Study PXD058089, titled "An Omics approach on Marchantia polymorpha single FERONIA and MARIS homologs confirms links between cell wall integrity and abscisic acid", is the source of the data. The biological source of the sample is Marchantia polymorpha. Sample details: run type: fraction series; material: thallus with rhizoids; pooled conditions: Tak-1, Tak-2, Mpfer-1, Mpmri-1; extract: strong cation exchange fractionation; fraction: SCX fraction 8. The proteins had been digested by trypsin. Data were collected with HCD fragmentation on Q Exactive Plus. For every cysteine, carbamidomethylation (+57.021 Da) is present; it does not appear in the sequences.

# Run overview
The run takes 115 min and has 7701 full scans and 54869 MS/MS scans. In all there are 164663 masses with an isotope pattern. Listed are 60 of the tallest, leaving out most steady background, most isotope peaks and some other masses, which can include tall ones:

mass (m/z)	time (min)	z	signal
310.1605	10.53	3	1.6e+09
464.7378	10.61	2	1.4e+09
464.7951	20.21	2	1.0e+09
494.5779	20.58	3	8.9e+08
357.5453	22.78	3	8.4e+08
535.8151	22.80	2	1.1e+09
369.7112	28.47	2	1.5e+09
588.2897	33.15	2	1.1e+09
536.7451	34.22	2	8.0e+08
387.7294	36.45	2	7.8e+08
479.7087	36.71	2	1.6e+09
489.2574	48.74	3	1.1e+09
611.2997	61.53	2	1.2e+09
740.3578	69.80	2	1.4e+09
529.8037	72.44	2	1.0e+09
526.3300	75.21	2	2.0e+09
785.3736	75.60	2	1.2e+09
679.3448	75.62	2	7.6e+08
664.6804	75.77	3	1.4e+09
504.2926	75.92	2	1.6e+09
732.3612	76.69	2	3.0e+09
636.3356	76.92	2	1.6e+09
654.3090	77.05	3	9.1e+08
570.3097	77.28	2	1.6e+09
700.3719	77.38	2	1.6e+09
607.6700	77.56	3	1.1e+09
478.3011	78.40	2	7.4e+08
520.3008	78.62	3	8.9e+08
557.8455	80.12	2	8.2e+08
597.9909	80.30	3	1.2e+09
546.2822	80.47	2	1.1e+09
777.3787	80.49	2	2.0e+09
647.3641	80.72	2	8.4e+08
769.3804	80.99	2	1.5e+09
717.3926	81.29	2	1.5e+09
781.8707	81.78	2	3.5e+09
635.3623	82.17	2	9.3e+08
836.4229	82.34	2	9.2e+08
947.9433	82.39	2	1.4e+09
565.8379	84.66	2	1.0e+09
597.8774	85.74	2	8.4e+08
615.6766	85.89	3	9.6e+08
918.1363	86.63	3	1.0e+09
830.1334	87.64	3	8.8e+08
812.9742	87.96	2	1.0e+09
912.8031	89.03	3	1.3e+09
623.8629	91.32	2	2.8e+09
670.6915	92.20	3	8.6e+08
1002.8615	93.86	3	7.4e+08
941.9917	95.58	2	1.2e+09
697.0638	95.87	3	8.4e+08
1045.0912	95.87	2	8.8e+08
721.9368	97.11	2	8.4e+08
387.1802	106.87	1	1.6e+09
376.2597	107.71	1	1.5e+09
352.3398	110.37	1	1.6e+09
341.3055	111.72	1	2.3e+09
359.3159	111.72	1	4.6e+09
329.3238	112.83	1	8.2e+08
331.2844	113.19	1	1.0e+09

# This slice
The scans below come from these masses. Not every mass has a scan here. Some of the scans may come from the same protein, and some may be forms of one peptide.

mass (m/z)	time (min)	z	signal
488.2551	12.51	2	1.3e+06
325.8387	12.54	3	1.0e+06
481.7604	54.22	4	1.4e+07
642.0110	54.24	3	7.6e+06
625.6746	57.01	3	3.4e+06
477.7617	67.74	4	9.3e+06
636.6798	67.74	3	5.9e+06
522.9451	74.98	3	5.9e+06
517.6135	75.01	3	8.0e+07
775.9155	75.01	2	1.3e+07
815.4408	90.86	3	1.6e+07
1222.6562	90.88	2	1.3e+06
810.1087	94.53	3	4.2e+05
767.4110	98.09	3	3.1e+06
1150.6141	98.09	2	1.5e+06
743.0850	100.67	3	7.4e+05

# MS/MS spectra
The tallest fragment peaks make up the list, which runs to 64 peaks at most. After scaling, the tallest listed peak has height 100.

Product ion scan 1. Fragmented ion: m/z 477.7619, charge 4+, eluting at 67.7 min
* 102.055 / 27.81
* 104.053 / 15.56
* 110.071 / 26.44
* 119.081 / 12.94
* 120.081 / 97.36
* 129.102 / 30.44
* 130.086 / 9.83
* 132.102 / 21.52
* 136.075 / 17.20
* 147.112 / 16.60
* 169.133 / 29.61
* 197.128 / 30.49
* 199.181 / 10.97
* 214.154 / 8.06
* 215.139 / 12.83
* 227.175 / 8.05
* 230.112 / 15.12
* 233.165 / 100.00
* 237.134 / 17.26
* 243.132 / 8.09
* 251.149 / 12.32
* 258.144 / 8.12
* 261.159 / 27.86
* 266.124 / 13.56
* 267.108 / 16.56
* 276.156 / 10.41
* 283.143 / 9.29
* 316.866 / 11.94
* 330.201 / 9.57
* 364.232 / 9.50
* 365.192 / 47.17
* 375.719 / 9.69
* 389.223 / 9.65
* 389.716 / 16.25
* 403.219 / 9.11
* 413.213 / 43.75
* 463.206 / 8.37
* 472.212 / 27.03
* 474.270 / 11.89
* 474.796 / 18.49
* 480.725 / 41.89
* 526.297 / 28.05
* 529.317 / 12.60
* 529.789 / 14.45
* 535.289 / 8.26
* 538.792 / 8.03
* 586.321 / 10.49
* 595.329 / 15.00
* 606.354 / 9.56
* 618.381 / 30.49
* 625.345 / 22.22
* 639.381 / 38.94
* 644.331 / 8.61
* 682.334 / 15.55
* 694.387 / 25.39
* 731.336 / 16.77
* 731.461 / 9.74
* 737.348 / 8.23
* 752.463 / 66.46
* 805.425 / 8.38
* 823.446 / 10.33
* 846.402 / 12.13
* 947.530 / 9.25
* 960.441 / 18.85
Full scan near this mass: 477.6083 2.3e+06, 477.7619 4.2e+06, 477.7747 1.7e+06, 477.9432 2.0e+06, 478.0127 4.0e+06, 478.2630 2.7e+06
Labelled peaks: 147.112 y1, 276.156 y2, 413.213 y3, 526.297 y4, 639.381 y5, 752.463 y6, 474.796 y8++, 316.866 y8+++, 230.112 b2, 586.321 b5, 846.402 b7, 960.441 b8, 480.725 b8++, 129.102 y1-H2O, 130.086 y1-NH3, 258.144 y2-H2O, 472.212 b8-NH3++, 364.232 LIH internal, 102.055 Imm-E, 104.053 Imm-M, 110.071 Imm-H
Likeliest peptide: TQKVEMENPVILIHEK, near certain, 99%
Protein: Uncharacterized protein (AXG93_2619s1100, A0A176VMT4)

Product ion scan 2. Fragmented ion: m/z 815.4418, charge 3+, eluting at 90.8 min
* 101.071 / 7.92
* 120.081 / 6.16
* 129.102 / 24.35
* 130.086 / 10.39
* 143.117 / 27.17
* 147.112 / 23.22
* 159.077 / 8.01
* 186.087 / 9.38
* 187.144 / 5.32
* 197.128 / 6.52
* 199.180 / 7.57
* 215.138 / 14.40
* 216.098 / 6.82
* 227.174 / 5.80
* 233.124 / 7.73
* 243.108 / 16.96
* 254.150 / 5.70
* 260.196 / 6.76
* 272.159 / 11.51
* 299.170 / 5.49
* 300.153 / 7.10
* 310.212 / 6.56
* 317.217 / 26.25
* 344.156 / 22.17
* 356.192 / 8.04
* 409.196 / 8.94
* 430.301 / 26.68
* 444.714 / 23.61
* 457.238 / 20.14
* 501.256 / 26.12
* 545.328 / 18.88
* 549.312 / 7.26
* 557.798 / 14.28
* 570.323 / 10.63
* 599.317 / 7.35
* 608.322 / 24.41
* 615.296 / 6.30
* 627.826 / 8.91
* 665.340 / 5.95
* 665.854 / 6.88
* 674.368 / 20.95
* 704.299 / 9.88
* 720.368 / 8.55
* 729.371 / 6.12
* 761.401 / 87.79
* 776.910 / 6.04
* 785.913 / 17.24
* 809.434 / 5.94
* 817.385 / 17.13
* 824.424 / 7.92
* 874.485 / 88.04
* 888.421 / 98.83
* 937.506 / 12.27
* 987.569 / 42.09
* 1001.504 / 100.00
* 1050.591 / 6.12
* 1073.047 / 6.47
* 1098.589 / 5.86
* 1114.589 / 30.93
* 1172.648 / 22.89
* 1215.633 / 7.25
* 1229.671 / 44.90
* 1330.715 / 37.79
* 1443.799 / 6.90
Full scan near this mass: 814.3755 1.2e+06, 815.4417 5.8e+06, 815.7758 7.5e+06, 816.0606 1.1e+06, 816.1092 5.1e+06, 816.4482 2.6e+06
Labelled peaks: 147.112 y1, 260.196 y2, 317.217 y3, 430.301 y4, 545.328 y5, 674.368 y6, 761.401 y7, 874.485 y8, 987.569 y9, 1172.648 y11, 1229.671 y12, 1330.715 y13, 1443.799 y14, 704.299 b6, 817.385 b7, 409.196 b7++, 888.421 b8, 444.714 b8++, 1001.504 b9, 501.256 b9++, 1114.589 b10, 557.798 b10++, 1215.633 b11, 608.322 b11++, 665.340 b13++, 729.371 b14++, 785.913 b15++, 129.102 y1-H2O, 130.086 y1-NH3, 549.312 y10-H2O++, 824.424 b8-CH4SO, 937.506 b9-CH4SO, 1050.591 b10-CH4SO, 599.317 b11-H2O++, 627.826 b12-H2O++, 720.368 b14-H2O++, 776.910 b15-H2O++, 809.434 p-H2O+++, 159.077 TG internal, 186.087 AN internal, 187.144 LT-CO internal, 197.128 LT-H2O internal, 199.180 IL-CO internal, 215.138 LT internal, 216.098 TGG internal, 227.174 IL internal, 243.108 GGQ internal, 254.150 LTG-H2O internal, 272.159 LTG internal, 299.170 GQL internal, 300.153 DLA internal, 344.156 TGGQ internal, 356.192 GGQL internal, 101.071 Imm-Q
Likeliest peptide: KANM[Oxidation]QDLAILTGGQLISEDLGLK, near certain, 99%
Protein: Uncharacterized protein (AXG93_2619s1100, A0A176VMT4)

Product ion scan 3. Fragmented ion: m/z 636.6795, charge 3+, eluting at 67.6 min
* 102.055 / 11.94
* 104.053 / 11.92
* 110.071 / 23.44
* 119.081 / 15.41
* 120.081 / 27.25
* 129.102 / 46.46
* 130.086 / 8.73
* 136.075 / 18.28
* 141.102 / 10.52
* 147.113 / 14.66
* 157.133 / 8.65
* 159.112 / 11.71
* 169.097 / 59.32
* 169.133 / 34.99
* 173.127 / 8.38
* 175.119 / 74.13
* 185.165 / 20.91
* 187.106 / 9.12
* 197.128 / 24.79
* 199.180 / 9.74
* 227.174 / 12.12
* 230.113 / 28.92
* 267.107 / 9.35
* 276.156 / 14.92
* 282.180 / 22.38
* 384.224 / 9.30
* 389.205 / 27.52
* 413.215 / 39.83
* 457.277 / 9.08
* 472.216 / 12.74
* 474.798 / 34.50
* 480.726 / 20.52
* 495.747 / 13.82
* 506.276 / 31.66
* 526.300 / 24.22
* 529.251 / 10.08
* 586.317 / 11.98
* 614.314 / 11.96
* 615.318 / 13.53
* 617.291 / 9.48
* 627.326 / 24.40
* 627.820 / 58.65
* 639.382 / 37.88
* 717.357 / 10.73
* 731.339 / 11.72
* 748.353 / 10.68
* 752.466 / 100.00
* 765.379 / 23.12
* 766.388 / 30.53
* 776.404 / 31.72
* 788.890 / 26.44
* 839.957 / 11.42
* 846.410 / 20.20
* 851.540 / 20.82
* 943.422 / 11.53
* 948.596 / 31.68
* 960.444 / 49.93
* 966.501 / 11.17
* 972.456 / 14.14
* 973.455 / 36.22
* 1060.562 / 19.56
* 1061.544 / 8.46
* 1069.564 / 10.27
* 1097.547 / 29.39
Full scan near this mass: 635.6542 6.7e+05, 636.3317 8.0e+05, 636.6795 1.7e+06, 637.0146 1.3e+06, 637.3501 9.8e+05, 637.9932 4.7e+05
The same neutral mass as scan 1, at another charge and at about the same time. The peaks in common include scan 1's b8++, y1, y2, y3, y4, y5, y6 and y8++.
Labelled peaks: 147.113 y1, 276.156 y2, 413.215 y3, 526.300 y4, 639.382 y5, 752.466 y6, 851.540 y7, 948.596 y8, 474.798 y8++, 839.957 y14++, 230.113 b2, 457.277 b4, 586.317 b5, 717.357 b6, 846.410 b7, 960.444 b8, 480.726 b8++, 529.251 b9++, 129.102 y1-H2O, 130.086 y1-NH3, 943.422 b8-NH3, 472.216 b8-NH3++, 102.055 Imm-E, 104.053 Imm-M, 110.071 Imm-H
Likeliest peptide: TQKVEMENPVILIHEK, near certain, 99%
Protein: Uncharacterized protein (AXG93_2619s1100, A0A176VMT4)

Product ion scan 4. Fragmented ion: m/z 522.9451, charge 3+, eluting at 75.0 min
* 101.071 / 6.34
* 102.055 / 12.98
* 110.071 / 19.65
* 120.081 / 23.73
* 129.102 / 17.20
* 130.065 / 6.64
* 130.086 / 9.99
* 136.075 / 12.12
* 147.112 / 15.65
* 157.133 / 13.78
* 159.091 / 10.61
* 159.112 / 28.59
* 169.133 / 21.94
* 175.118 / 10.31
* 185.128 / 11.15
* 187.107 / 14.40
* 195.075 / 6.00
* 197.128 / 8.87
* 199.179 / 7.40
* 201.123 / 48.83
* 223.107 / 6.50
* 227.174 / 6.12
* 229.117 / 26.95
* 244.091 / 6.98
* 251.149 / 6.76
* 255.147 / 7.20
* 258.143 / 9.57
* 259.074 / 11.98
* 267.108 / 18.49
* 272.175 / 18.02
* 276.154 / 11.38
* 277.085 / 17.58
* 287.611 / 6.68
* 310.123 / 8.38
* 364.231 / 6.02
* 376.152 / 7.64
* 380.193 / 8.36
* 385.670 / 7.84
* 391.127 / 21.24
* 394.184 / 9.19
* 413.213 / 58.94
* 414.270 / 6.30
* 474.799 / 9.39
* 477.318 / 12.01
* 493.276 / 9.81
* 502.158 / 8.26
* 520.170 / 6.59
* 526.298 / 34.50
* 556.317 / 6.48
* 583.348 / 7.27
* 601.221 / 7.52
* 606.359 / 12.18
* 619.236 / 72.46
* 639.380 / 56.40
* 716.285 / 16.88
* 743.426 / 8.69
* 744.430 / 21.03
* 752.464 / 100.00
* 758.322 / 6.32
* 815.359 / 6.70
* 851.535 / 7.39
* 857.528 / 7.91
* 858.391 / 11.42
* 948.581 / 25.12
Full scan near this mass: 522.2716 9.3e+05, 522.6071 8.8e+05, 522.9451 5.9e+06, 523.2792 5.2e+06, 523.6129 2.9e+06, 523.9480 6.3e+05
Relative to scan 3, the neutral mass is about 341.20 Da lighter. Shared peaks include that scan's y2, y3, y4, y5, y6, y7, y8 and y8++. Shifted by that mass: that scan's b6 to 376.152 (b3 here), b8 to 619.236 (b5 here).
Labelled peaks: 147.112 y1, 276.154 y2, 413.213 y3, 526.298 y4, 639.380 y5, 752.464 y6, 851.535 y7, 948.581 y8, 474.799 y8++, 229.117 b2, 376.152 b3, 619.236 b5, 716.285 b6, 815.359 b7, 129.102 y1-H2O, 130.086 y1-NH3, 258.143 y2-H2O, 601.221 b5-H2O, 201.123 a2, 169.133 PV-CO internal, 197.128 PV internal, 199.179 IL-CO internal, 227.174 IL internal, 244.091 EN internal, 251.149 IH internal, 259.074 EM[Oxidation]-H2O internal, 267.108 HE internal, 277.085 EM[Oxidation] internal, 364.231 LIH internal, 380.193 IHE internal, 391.127 M[Oxidation]EN internal, 477.318 ILIH internal, 493.276 LIHE internal, 520.170 EM[Oxidation]EN internal, 102.055 Imm-E, 110.071 Imm-H
Likeliest peptide: VEM[Oxidation]ENPVILIHEK, near certain, 99%
Protein: Uncharacterized protein (AXG93_2619s1100, A0A176VMT4)

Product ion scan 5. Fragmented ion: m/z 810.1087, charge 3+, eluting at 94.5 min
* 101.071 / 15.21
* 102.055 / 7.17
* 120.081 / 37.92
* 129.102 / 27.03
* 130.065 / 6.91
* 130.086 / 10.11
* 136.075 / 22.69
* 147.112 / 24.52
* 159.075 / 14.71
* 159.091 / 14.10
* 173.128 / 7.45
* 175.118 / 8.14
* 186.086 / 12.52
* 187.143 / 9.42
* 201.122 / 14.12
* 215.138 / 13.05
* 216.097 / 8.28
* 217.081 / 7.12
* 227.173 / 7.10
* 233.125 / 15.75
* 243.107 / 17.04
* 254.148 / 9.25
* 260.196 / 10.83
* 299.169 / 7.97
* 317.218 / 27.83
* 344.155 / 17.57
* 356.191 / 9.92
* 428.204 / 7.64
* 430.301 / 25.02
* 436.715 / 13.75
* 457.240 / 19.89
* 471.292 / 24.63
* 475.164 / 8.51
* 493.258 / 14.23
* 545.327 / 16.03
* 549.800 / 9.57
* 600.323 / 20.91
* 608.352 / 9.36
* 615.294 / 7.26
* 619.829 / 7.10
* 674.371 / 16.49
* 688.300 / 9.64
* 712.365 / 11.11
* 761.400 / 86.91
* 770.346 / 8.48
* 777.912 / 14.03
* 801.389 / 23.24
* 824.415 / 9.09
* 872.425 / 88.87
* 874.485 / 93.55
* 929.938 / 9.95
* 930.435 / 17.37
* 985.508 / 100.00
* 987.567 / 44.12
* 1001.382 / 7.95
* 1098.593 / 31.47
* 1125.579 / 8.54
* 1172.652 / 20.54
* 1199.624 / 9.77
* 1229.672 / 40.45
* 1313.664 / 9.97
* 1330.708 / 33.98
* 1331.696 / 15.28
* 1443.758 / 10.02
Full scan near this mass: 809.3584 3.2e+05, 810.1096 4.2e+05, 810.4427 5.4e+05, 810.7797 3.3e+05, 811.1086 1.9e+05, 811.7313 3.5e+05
Relative to scan 2, the neutral mass is about 16.00 Da lighter. The peaks in common include that scan's y5, y6, y7, y8, y9, y11, y12 and y13. Shifted by that mass, divided by the ion's charge: that scan's b6 to 688.300, b7 to 801.389, b8 to 872.425, b8++ to 436.715, b9 to 985.508.
Labelled peaks: 147.112 y1, 260.196 y2, 317.218 y3, 430.301 y4, 545.327 y5, 674.371 y6, 761.400 y7, 874.485 y8, 987.567 y9, 1172.652 y11, 1229.672 y12, 1330.708 y13, 688.300 b6, 801.389 b7, 872.425 b8, 436.715 b8++, 985.508 b9, 493.258 b9++, 1098.593 b10, 549.800 b10++, 600.323 b11++, 777.912 b15++, 129.102 y1-H2O, 130.086 y1-NH3, 428.204 b8-NH3++, 619.829 b12-H2O++, 712.365 b14-H2O++, 159.075 TG internal, 173.128 IS-CO internal, 186.086 AN internal, 187.143 LT-CO internal, 201.122 IS internal, 215.138 LT internal, 216.097 TGG internal, 217.081 SE internal, 227.173 IL internal, 243.107 GGQ internal, 299.169 GQL internal, 344.155 TGGQ internal, 356.191 GGQL internal, 101.071 Imm-Q, 102.055 Imm-E
Likeliest peptide: KANMQDLAILTGGQLISEDLGLK, near certain, 99%
Protein: Uncharacterized protein (AXG93_2619s1100, A0A176VMT4)

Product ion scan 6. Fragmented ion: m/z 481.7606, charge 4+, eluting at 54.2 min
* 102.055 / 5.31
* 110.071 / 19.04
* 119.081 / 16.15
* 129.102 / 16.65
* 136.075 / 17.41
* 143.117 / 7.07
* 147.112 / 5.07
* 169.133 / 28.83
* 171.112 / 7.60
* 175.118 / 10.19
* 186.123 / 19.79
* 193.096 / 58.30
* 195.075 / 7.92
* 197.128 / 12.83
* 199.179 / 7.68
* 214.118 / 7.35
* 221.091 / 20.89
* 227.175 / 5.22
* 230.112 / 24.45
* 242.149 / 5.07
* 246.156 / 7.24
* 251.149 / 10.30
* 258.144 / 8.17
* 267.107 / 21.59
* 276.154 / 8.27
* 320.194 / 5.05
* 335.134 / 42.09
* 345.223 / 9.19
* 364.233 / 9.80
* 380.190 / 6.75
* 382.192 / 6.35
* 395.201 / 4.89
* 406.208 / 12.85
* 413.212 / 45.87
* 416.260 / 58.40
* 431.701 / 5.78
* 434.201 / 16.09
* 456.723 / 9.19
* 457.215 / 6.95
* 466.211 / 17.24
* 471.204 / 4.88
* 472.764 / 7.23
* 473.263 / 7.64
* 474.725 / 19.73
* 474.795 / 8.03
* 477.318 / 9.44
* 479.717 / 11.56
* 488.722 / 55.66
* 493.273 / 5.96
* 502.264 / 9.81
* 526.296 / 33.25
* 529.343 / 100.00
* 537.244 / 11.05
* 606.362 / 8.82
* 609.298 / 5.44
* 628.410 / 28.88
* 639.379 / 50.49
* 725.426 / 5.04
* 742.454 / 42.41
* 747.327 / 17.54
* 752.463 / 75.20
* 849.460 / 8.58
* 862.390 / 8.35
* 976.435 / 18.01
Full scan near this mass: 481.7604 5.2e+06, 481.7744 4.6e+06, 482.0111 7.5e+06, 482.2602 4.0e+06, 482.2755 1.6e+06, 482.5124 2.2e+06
Compared with scan 1, this peptide measures about 15.99 Da heavier. The peaks in common include that scan's b2, y1, y2, y3, y4, y5, y6 and y8++. Shifted by that mass, divided by the ion's charge: scan 1's b7 to 862.390, b8 to 976.435, b8++ to 488.722.
Labelled peaks: 147.112 y1, 276.154 y2, 413.212 y3, 526.296 y4, 639.379 y5, 320.194 y5++, 752.463 y6, 474.795 y8++, 230.112 b2, 862.390 b7, 431.701 b7++, 976.435 b8, 488.722 b8++, 537.244 b9++, 129.102 y1-H2O, 258.144 y2-H2O, 395.201 y3-H2O, 479.717 b8-H2O++, 364.233 LIH internal, 380.190 IHE internal, 477.318 ILIH internal, 493.273 LIHE internal, 102.055 Imm-E, 110.071 Imm-H
Likeliest peptide: TQKVEM[Oxidation]ENPVILIHEK, near certain, 99%
Protein: Uncharacterized protein (AXG93_2619s1100, A0A176VMT4)
Probable co-eluting peptide: GYNVIAVAR, 2+, precursor 481.77. Ions: 175.118 y1, 221.091 b2, 246.156 y2, 335.134 b3, 345.223 y3, 416.260 y4, 434.201 b4, 529.343 y5, 628.410 y6, 742.454 y7

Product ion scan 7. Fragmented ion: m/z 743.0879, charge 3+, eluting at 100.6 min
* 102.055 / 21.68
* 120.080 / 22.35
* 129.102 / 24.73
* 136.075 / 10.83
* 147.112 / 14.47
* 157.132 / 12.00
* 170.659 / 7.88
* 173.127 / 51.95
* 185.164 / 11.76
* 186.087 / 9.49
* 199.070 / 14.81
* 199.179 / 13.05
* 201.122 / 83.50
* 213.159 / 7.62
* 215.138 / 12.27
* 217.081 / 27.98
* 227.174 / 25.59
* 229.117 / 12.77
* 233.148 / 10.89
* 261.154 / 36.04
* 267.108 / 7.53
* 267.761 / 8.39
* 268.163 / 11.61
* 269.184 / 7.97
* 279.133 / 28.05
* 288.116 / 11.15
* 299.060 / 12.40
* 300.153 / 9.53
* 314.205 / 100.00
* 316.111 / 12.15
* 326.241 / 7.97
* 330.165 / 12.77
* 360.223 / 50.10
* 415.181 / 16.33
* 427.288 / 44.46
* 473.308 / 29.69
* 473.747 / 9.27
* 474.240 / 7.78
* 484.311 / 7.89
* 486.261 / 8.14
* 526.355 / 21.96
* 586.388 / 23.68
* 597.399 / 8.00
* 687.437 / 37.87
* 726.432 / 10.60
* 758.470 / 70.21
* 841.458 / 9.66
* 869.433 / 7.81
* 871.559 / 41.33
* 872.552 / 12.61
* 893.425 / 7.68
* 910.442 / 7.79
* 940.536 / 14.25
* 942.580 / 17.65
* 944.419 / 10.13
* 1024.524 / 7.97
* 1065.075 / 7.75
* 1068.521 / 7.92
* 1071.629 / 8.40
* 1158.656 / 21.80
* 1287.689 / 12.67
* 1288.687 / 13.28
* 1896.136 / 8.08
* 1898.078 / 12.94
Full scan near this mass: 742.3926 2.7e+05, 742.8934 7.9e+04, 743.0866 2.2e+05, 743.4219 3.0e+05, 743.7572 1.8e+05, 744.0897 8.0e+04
Labelled peaks: 147.112 y1, 261.154 y2, 360.223 y3, 473.308 y4, 586.388 y5, 687.437 y6, 758.470 y7, 871.559 y8, 942.580 y9, 1071.629 y10, 1158.656 y11, 1287.689 y12, 201.122 b2, 314.205 b3, 427.288 b4, 526.355 b5, 597.399 b6, 726.432 b7, 841.458 b8, 940.536 b9, 129.102 y1-H2O, 173.127 a2, 185.164 IV-CO internal, 199.070 ES-H2O internal, 199.179 LL-CO internal, 213.159 IV internal, 215.138 TL internal, 217.081 ES internal, 227.174 LL internal, 229.117 VE internal, 288.116 SEA internal, 300.153 VAE internal, 316.111 AED internal, 326.241 LIV internal, 415.181 VAED internal, 102.055 Imm-E, 1288.687 y12 M+1
Likeliest peptide: SLLIVAEDVESEALATLIVNK, near certain, 99%
Protein: Uncharacterized protein (AXG93_2619s1100, A0A176VMT4)

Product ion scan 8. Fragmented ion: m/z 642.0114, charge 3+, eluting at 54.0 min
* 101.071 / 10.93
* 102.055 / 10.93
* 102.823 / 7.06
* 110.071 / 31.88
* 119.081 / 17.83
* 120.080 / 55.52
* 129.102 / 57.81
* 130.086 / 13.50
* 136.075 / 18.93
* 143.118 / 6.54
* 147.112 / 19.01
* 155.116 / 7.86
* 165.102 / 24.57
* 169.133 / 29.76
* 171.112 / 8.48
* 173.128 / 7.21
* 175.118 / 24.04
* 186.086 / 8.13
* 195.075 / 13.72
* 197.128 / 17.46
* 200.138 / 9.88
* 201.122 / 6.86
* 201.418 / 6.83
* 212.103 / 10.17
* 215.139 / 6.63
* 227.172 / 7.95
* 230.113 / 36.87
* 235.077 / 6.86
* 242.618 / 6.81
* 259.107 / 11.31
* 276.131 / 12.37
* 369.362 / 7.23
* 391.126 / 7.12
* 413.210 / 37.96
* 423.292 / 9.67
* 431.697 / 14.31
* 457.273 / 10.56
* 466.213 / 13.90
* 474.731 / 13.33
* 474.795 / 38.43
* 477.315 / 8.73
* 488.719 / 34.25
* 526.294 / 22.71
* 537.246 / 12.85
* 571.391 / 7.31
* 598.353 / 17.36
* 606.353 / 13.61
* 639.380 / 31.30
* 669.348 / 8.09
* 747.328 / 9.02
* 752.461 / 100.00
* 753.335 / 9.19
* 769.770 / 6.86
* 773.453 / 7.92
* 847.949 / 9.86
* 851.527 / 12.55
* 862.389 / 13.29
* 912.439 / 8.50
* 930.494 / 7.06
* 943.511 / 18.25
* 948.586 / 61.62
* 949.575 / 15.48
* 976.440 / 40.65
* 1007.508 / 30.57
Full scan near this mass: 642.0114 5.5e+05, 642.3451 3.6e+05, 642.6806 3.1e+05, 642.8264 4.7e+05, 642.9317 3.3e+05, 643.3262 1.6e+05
The same neutral mass as scan 6, at another charge and at about the same time. Recurring here: that scan's b8++, b9++, y1, y3, y4, y5, y6 and y8++.
Labelled peaks: 147.112 y1, 413.210 y3, 526.294 y4, 639.380 y5, 752.461 y6, 851.527 y7, 948.586 y8, 474.795 y8++, 847.949 y14++, 230.113 b2, 457.273 b4, 862.389 b7, 431.697 b7++, 976.440 b8, 488.719 b8++, 537.246 b9++, 129.102 y1-H2O, 130.086 y1-NH3, 212.103 b2-H2O, 669.348 b6-CH4SO, 912.439 b8-CH4SO, 169.133 PV-CO internal, 197.128 PV internal, 227.172 IL internal, 391.126 M[Oxidation]EN internal, 423.292 PVIL internal, 477.315 ILIH internal, 101.071 Imm-Q, 102.055 Imm-E, 110.071 Imm-H
Likeliest peptide: TQKVEM[Oxidation]ENPVILIHEK, near certain, 99%
Protein: Uncharacterized protein (AXG93_2619s1100, A0A176VMT4)

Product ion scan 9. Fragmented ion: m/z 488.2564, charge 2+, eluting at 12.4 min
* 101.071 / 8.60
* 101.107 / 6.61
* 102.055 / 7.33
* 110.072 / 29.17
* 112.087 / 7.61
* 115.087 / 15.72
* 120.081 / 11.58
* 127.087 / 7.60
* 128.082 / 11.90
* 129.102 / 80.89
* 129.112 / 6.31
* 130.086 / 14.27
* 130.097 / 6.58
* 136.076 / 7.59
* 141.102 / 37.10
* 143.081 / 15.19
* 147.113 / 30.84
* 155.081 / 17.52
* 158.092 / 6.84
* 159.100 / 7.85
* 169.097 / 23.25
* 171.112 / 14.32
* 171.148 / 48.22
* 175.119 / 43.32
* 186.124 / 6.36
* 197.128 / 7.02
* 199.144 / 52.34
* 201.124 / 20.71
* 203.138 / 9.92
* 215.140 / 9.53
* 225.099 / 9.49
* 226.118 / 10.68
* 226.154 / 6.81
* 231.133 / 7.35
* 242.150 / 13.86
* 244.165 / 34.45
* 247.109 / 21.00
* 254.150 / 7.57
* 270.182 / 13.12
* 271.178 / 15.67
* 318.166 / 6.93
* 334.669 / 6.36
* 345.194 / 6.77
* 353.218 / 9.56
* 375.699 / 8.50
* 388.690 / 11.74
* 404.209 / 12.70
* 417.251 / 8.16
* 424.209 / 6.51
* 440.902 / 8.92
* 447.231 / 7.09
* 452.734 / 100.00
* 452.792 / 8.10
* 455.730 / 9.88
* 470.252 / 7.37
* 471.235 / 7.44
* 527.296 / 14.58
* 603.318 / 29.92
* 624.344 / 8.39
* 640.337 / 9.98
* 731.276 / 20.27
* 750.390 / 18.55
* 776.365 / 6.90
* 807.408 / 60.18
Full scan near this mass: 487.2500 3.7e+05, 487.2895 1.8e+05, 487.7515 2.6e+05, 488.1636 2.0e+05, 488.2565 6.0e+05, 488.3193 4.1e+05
Labelled peaks: 147.113 y1, 417.251 y3, 603.318 y5, 750.390 y6, 375.699 y6++, 807.408 y7, 404.209 y7++, 452.734 y8++, 169.097 b2, 226.118 b3, 129.102 y1-H2O, 130.086 y1-NH3, 141.102 a2, 101.107 Imm-K, 102.055 Imm-E, 112.087 Imm-R-NH3, 120.081 Imm-F
Likeliest peptide: APGFGENRK, near certain, 99%
Protein: Uncharacterized protein (AXG93_2619s1100, A0A176VMT4)

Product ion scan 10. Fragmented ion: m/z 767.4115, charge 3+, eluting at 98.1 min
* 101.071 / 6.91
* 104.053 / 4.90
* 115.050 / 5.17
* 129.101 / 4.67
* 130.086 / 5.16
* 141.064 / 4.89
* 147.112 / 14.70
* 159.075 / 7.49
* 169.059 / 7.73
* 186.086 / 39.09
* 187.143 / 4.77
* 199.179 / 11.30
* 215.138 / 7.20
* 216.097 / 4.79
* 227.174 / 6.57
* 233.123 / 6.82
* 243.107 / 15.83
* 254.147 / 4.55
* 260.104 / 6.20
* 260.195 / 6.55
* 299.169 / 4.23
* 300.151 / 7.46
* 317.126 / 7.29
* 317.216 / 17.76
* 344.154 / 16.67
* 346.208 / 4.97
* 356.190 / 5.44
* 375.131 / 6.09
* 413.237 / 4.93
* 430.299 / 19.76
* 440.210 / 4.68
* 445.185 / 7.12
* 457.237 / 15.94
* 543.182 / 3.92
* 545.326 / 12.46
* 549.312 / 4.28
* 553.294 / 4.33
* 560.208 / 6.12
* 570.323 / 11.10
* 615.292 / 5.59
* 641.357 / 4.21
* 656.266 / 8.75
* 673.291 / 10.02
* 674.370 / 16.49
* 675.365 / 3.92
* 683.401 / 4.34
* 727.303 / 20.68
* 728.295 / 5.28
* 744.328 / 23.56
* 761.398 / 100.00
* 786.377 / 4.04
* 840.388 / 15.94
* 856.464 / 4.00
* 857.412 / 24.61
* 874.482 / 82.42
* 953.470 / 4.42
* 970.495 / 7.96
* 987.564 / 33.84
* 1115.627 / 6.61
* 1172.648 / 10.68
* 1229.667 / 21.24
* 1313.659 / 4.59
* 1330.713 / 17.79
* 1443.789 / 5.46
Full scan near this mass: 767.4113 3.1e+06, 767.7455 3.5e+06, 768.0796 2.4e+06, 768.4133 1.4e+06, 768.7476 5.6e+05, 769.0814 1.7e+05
Compared with scan 5, this peptide measures about 128.09 Da lighter. Recurring here: that scan's y5, y6, y7, y8, y9, y11, y12 and y13. Shifted by that mass: that scan's b6 to 560.208 (b5 here), b7 to 673.291 (b6 here), b8 to 744.328 (b7 here), b9 to 857.412 (b8 here), b10 to 970.495 (b9 here).
Labelled peaks: 147.112 y1, 260.195 y2, 317.216 y3, 430.299 y4, 545.326 y5, 674.370 y6, 761.398 y7, 874.482 y8, 987.564 y9, 1115.627 y10, 1172.648 y11, 1229.667 y12, 1330.713 y13, 1443.789 y14, 186.086 b2, 317.126 b3, 445.185 b4, 560.208 b5, 673.291 b6, 744.328 b7, 857.412 b8, 970.495 b9, 129.101 y1-H2O, 130.086 y1-NH3, 856.464 y8-H2O, 549.312 y10-H2O++, 169.059 b2-NH3, 543.182 b5-NH3, 656.266 b6-NH3, 727.303 b7-NH3, 840.388 b8-NH3, 953.470 b9-NH3, 115.050 GG internal, 141.064 TG-H2O internal, 159.075 TG internal, 187.143 LT-CO internal, 199.179 IL-CO internal, 215.138 LT internal, 216.097 TGG internal, 227.174 IL internal, 243.107 GGQ internal, 260.104 MQ internal, 299.169 GQL internal, 300.151 DLA internal, 344.154 TGGQ internal, 356.190 GGQL internal, 375.131 MQD internal, 413.237 DLAI internal, 101.071 Imm-Q, 104.053 Imm-M
Likeliest peptide: ANMQDLAILTGGQLISEDLGLK, near certain, 99%
Protein: Uncharacterized protein (AXG93_2619s1100, A0A176VMT4)

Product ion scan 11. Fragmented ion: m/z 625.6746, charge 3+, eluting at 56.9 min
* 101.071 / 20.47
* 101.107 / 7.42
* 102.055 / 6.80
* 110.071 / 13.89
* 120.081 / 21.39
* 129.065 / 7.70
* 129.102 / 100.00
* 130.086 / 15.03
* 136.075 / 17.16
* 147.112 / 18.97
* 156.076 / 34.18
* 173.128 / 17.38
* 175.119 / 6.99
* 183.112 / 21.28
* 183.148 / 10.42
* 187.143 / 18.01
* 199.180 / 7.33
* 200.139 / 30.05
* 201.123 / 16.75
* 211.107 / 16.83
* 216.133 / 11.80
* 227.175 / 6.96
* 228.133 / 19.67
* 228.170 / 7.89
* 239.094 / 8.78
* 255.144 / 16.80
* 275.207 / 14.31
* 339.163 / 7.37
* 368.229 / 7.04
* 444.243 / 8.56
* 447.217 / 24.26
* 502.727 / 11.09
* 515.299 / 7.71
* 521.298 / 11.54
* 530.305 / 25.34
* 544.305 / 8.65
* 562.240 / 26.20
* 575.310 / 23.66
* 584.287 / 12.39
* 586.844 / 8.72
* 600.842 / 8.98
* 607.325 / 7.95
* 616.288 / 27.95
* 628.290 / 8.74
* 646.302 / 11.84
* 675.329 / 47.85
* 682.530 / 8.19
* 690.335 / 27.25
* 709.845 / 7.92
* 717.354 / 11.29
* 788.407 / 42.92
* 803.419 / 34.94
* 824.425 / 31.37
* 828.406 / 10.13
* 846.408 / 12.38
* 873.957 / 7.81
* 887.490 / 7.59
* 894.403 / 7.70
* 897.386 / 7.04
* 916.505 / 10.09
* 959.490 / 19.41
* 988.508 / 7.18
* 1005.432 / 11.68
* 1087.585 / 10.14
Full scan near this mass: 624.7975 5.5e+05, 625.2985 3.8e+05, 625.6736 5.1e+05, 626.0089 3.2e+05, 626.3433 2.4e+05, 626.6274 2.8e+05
Labelled peaks: 147.112 y1, 447.217 y5, 562.240 y6, 675.329 y7, 788.407 y8, 717.354 y14++, 824.425 y16++, 873.957 y17++, 228.170 b2, 887.490 b8, 444.243 b8++, 1087.585 b10, 544.305 b10++, 600.842 b11++, 129.102 y1-H2O, 130.086 y1-NH3, 101.107 a1
Likeliest peptide: KVTISKDDSIILDGAGDK, very likely, 95%
Protein: Uncharacterized protein (AXG93_2619s1100, A0A176VMT4)

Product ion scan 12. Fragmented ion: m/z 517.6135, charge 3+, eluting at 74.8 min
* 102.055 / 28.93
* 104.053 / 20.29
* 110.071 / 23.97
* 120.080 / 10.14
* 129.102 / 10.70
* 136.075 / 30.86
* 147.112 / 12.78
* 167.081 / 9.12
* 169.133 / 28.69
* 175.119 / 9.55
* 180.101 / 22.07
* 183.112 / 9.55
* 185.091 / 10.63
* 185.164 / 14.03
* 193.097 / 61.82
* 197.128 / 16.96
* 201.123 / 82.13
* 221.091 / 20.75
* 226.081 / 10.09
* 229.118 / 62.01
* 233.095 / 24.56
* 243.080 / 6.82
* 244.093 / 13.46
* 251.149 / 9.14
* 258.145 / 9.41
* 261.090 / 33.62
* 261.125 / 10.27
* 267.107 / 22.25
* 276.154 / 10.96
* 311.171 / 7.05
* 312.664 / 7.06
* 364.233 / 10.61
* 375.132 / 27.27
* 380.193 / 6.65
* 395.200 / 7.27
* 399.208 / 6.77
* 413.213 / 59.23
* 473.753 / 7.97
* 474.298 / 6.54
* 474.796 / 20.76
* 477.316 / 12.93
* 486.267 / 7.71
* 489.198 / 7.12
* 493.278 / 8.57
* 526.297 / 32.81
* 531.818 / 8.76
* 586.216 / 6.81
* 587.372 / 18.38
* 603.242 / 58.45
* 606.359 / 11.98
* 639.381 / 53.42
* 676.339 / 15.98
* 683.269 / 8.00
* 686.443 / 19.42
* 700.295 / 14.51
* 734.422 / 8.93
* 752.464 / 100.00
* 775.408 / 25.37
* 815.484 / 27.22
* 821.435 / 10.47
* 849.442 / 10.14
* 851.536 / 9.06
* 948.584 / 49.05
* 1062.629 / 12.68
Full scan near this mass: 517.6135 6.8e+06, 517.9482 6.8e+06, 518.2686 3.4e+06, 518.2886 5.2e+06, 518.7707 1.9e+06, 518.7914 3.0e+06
Against scan 4, this peptide measures about 15.99 Da lighter. Recurring here: scan 4's y2, y3, y4, y5, y6, y7, y8 and y8++. Moved by the same mass: that scan's b5 to 603.242, b6 to 700.295.
Labelled peaks: 147.112 y1, 276.154 y2, 413.213 y3, 526.297 y4, 639.381 y5, 752.464 y6, 851.536 y7, 948.584 y8, 474.796 y8++, 1062.629 y9, 531.818 y9++, 229.118 b2, 489.198 b4, 603.242 b5, 700.295 b6, 129.102 y1-H2O, 258.145 y2-H2O, 395.200 y3-H2O, 586.216 b5-NH3, 683.269 b6-NH3, 201.123 a2, 169.133 PV-CO internal, 197.128 PV internal, 226.081 EN-H2O internal, 233.095 EM-CO internal, 243.080 EM-H2O internal, 244.093 EN internal, 251.149 IH internal, 261.090 EM internal, 267.107 HE internal, 311.171 NPV internal, 364.233 LIH internal, 375.132 MEN internal, 380.193 IHE internal, 477.316 ILIH internal, 493.278 LIHE internal, 102.055 Imm-E, 104.053 Imm-M, 110.071 Imm-H
Likeliest peptide: VEMENPVILIHEK, near certain, 99%
Protein: Uncharacterized protein (AXG93_2619s1100, A0A176VMT4)

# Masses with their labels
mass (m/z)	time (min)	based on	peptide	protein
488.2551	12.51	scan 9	APGFGENRK	Uncharacterized protein (A0A176VMT4)
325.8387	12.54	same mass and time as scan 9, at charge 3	APGFGENRK	Uncharacterized protein (A0A176VMT4)
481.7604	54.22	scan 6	TQKVEM[Oxidation]ENPVILIHEK	Uncharacterized protein (A0A176VMT4)
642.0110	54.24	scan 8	TQKVEM[Oxidation]ENPVILIHEK	Uncharacterized protein (A0A176VMT4)
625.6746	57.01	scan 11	KVTISKDDSIILDGAGDK	Uncharacterized protein (A0A176VMT4)
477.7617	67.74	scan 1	TQKVEMENPVILIHEK	Uncharacterized protein (A0A176VMT4)
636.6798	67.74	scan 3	TQKVEMENPVILIHEK	Uncharacterized protein (A0A176VMT4)
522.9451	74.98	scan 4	VEM[Oxidation]ENPVILIHEK	Uncharacterized protein (A0A176VMT4)
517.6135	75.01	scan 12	VEMENPVILIHEK	Uncharacterized protein (A0A176VMT4)
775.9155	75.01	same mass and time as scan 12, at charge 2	VEMENPVILIHEK	Uncharacterized protein (A0A176VMT4)
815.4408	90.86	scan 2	KANM[Oxidation]QDLAILTGGQLISEDLGLK	Uncharacterized protein (A0A176VMT4)
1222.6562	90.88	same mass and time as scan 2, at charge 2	KANM[Oxidation]QDLAILTGGQLISEDLGLK	Uncharacterized protein (A0A176VMT4)
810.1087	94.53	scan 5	KANMQDLAILTGGQLISEDLGLK	Uncharacterized protein (A0A176VMT4)
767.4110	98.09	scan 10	ANMQDLAILTGGQLISEDLGLK	Uncharacterized protein (A0A176VMT4)
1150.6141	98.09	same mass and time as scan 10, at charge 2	ANMQDLAILTGGQLISEDLGLK	Uncharacterized protein (A0A176VMT4)
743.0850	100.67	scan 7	SLLIVAEDVESEALATLIVNK	Uncharacterized protein (A0A176VMT4)

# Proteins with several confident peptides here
- Scans 1, 2, 3, 4, 5, 6, 7, 8, 9, 10, 11 and 12: 7 peptides of Uncharacterized protein (AXG93_2619s1100, A0A176VMT4). These scans cover residues 243-258, 279-299, 311-341 and 355-372 of its 600 residues.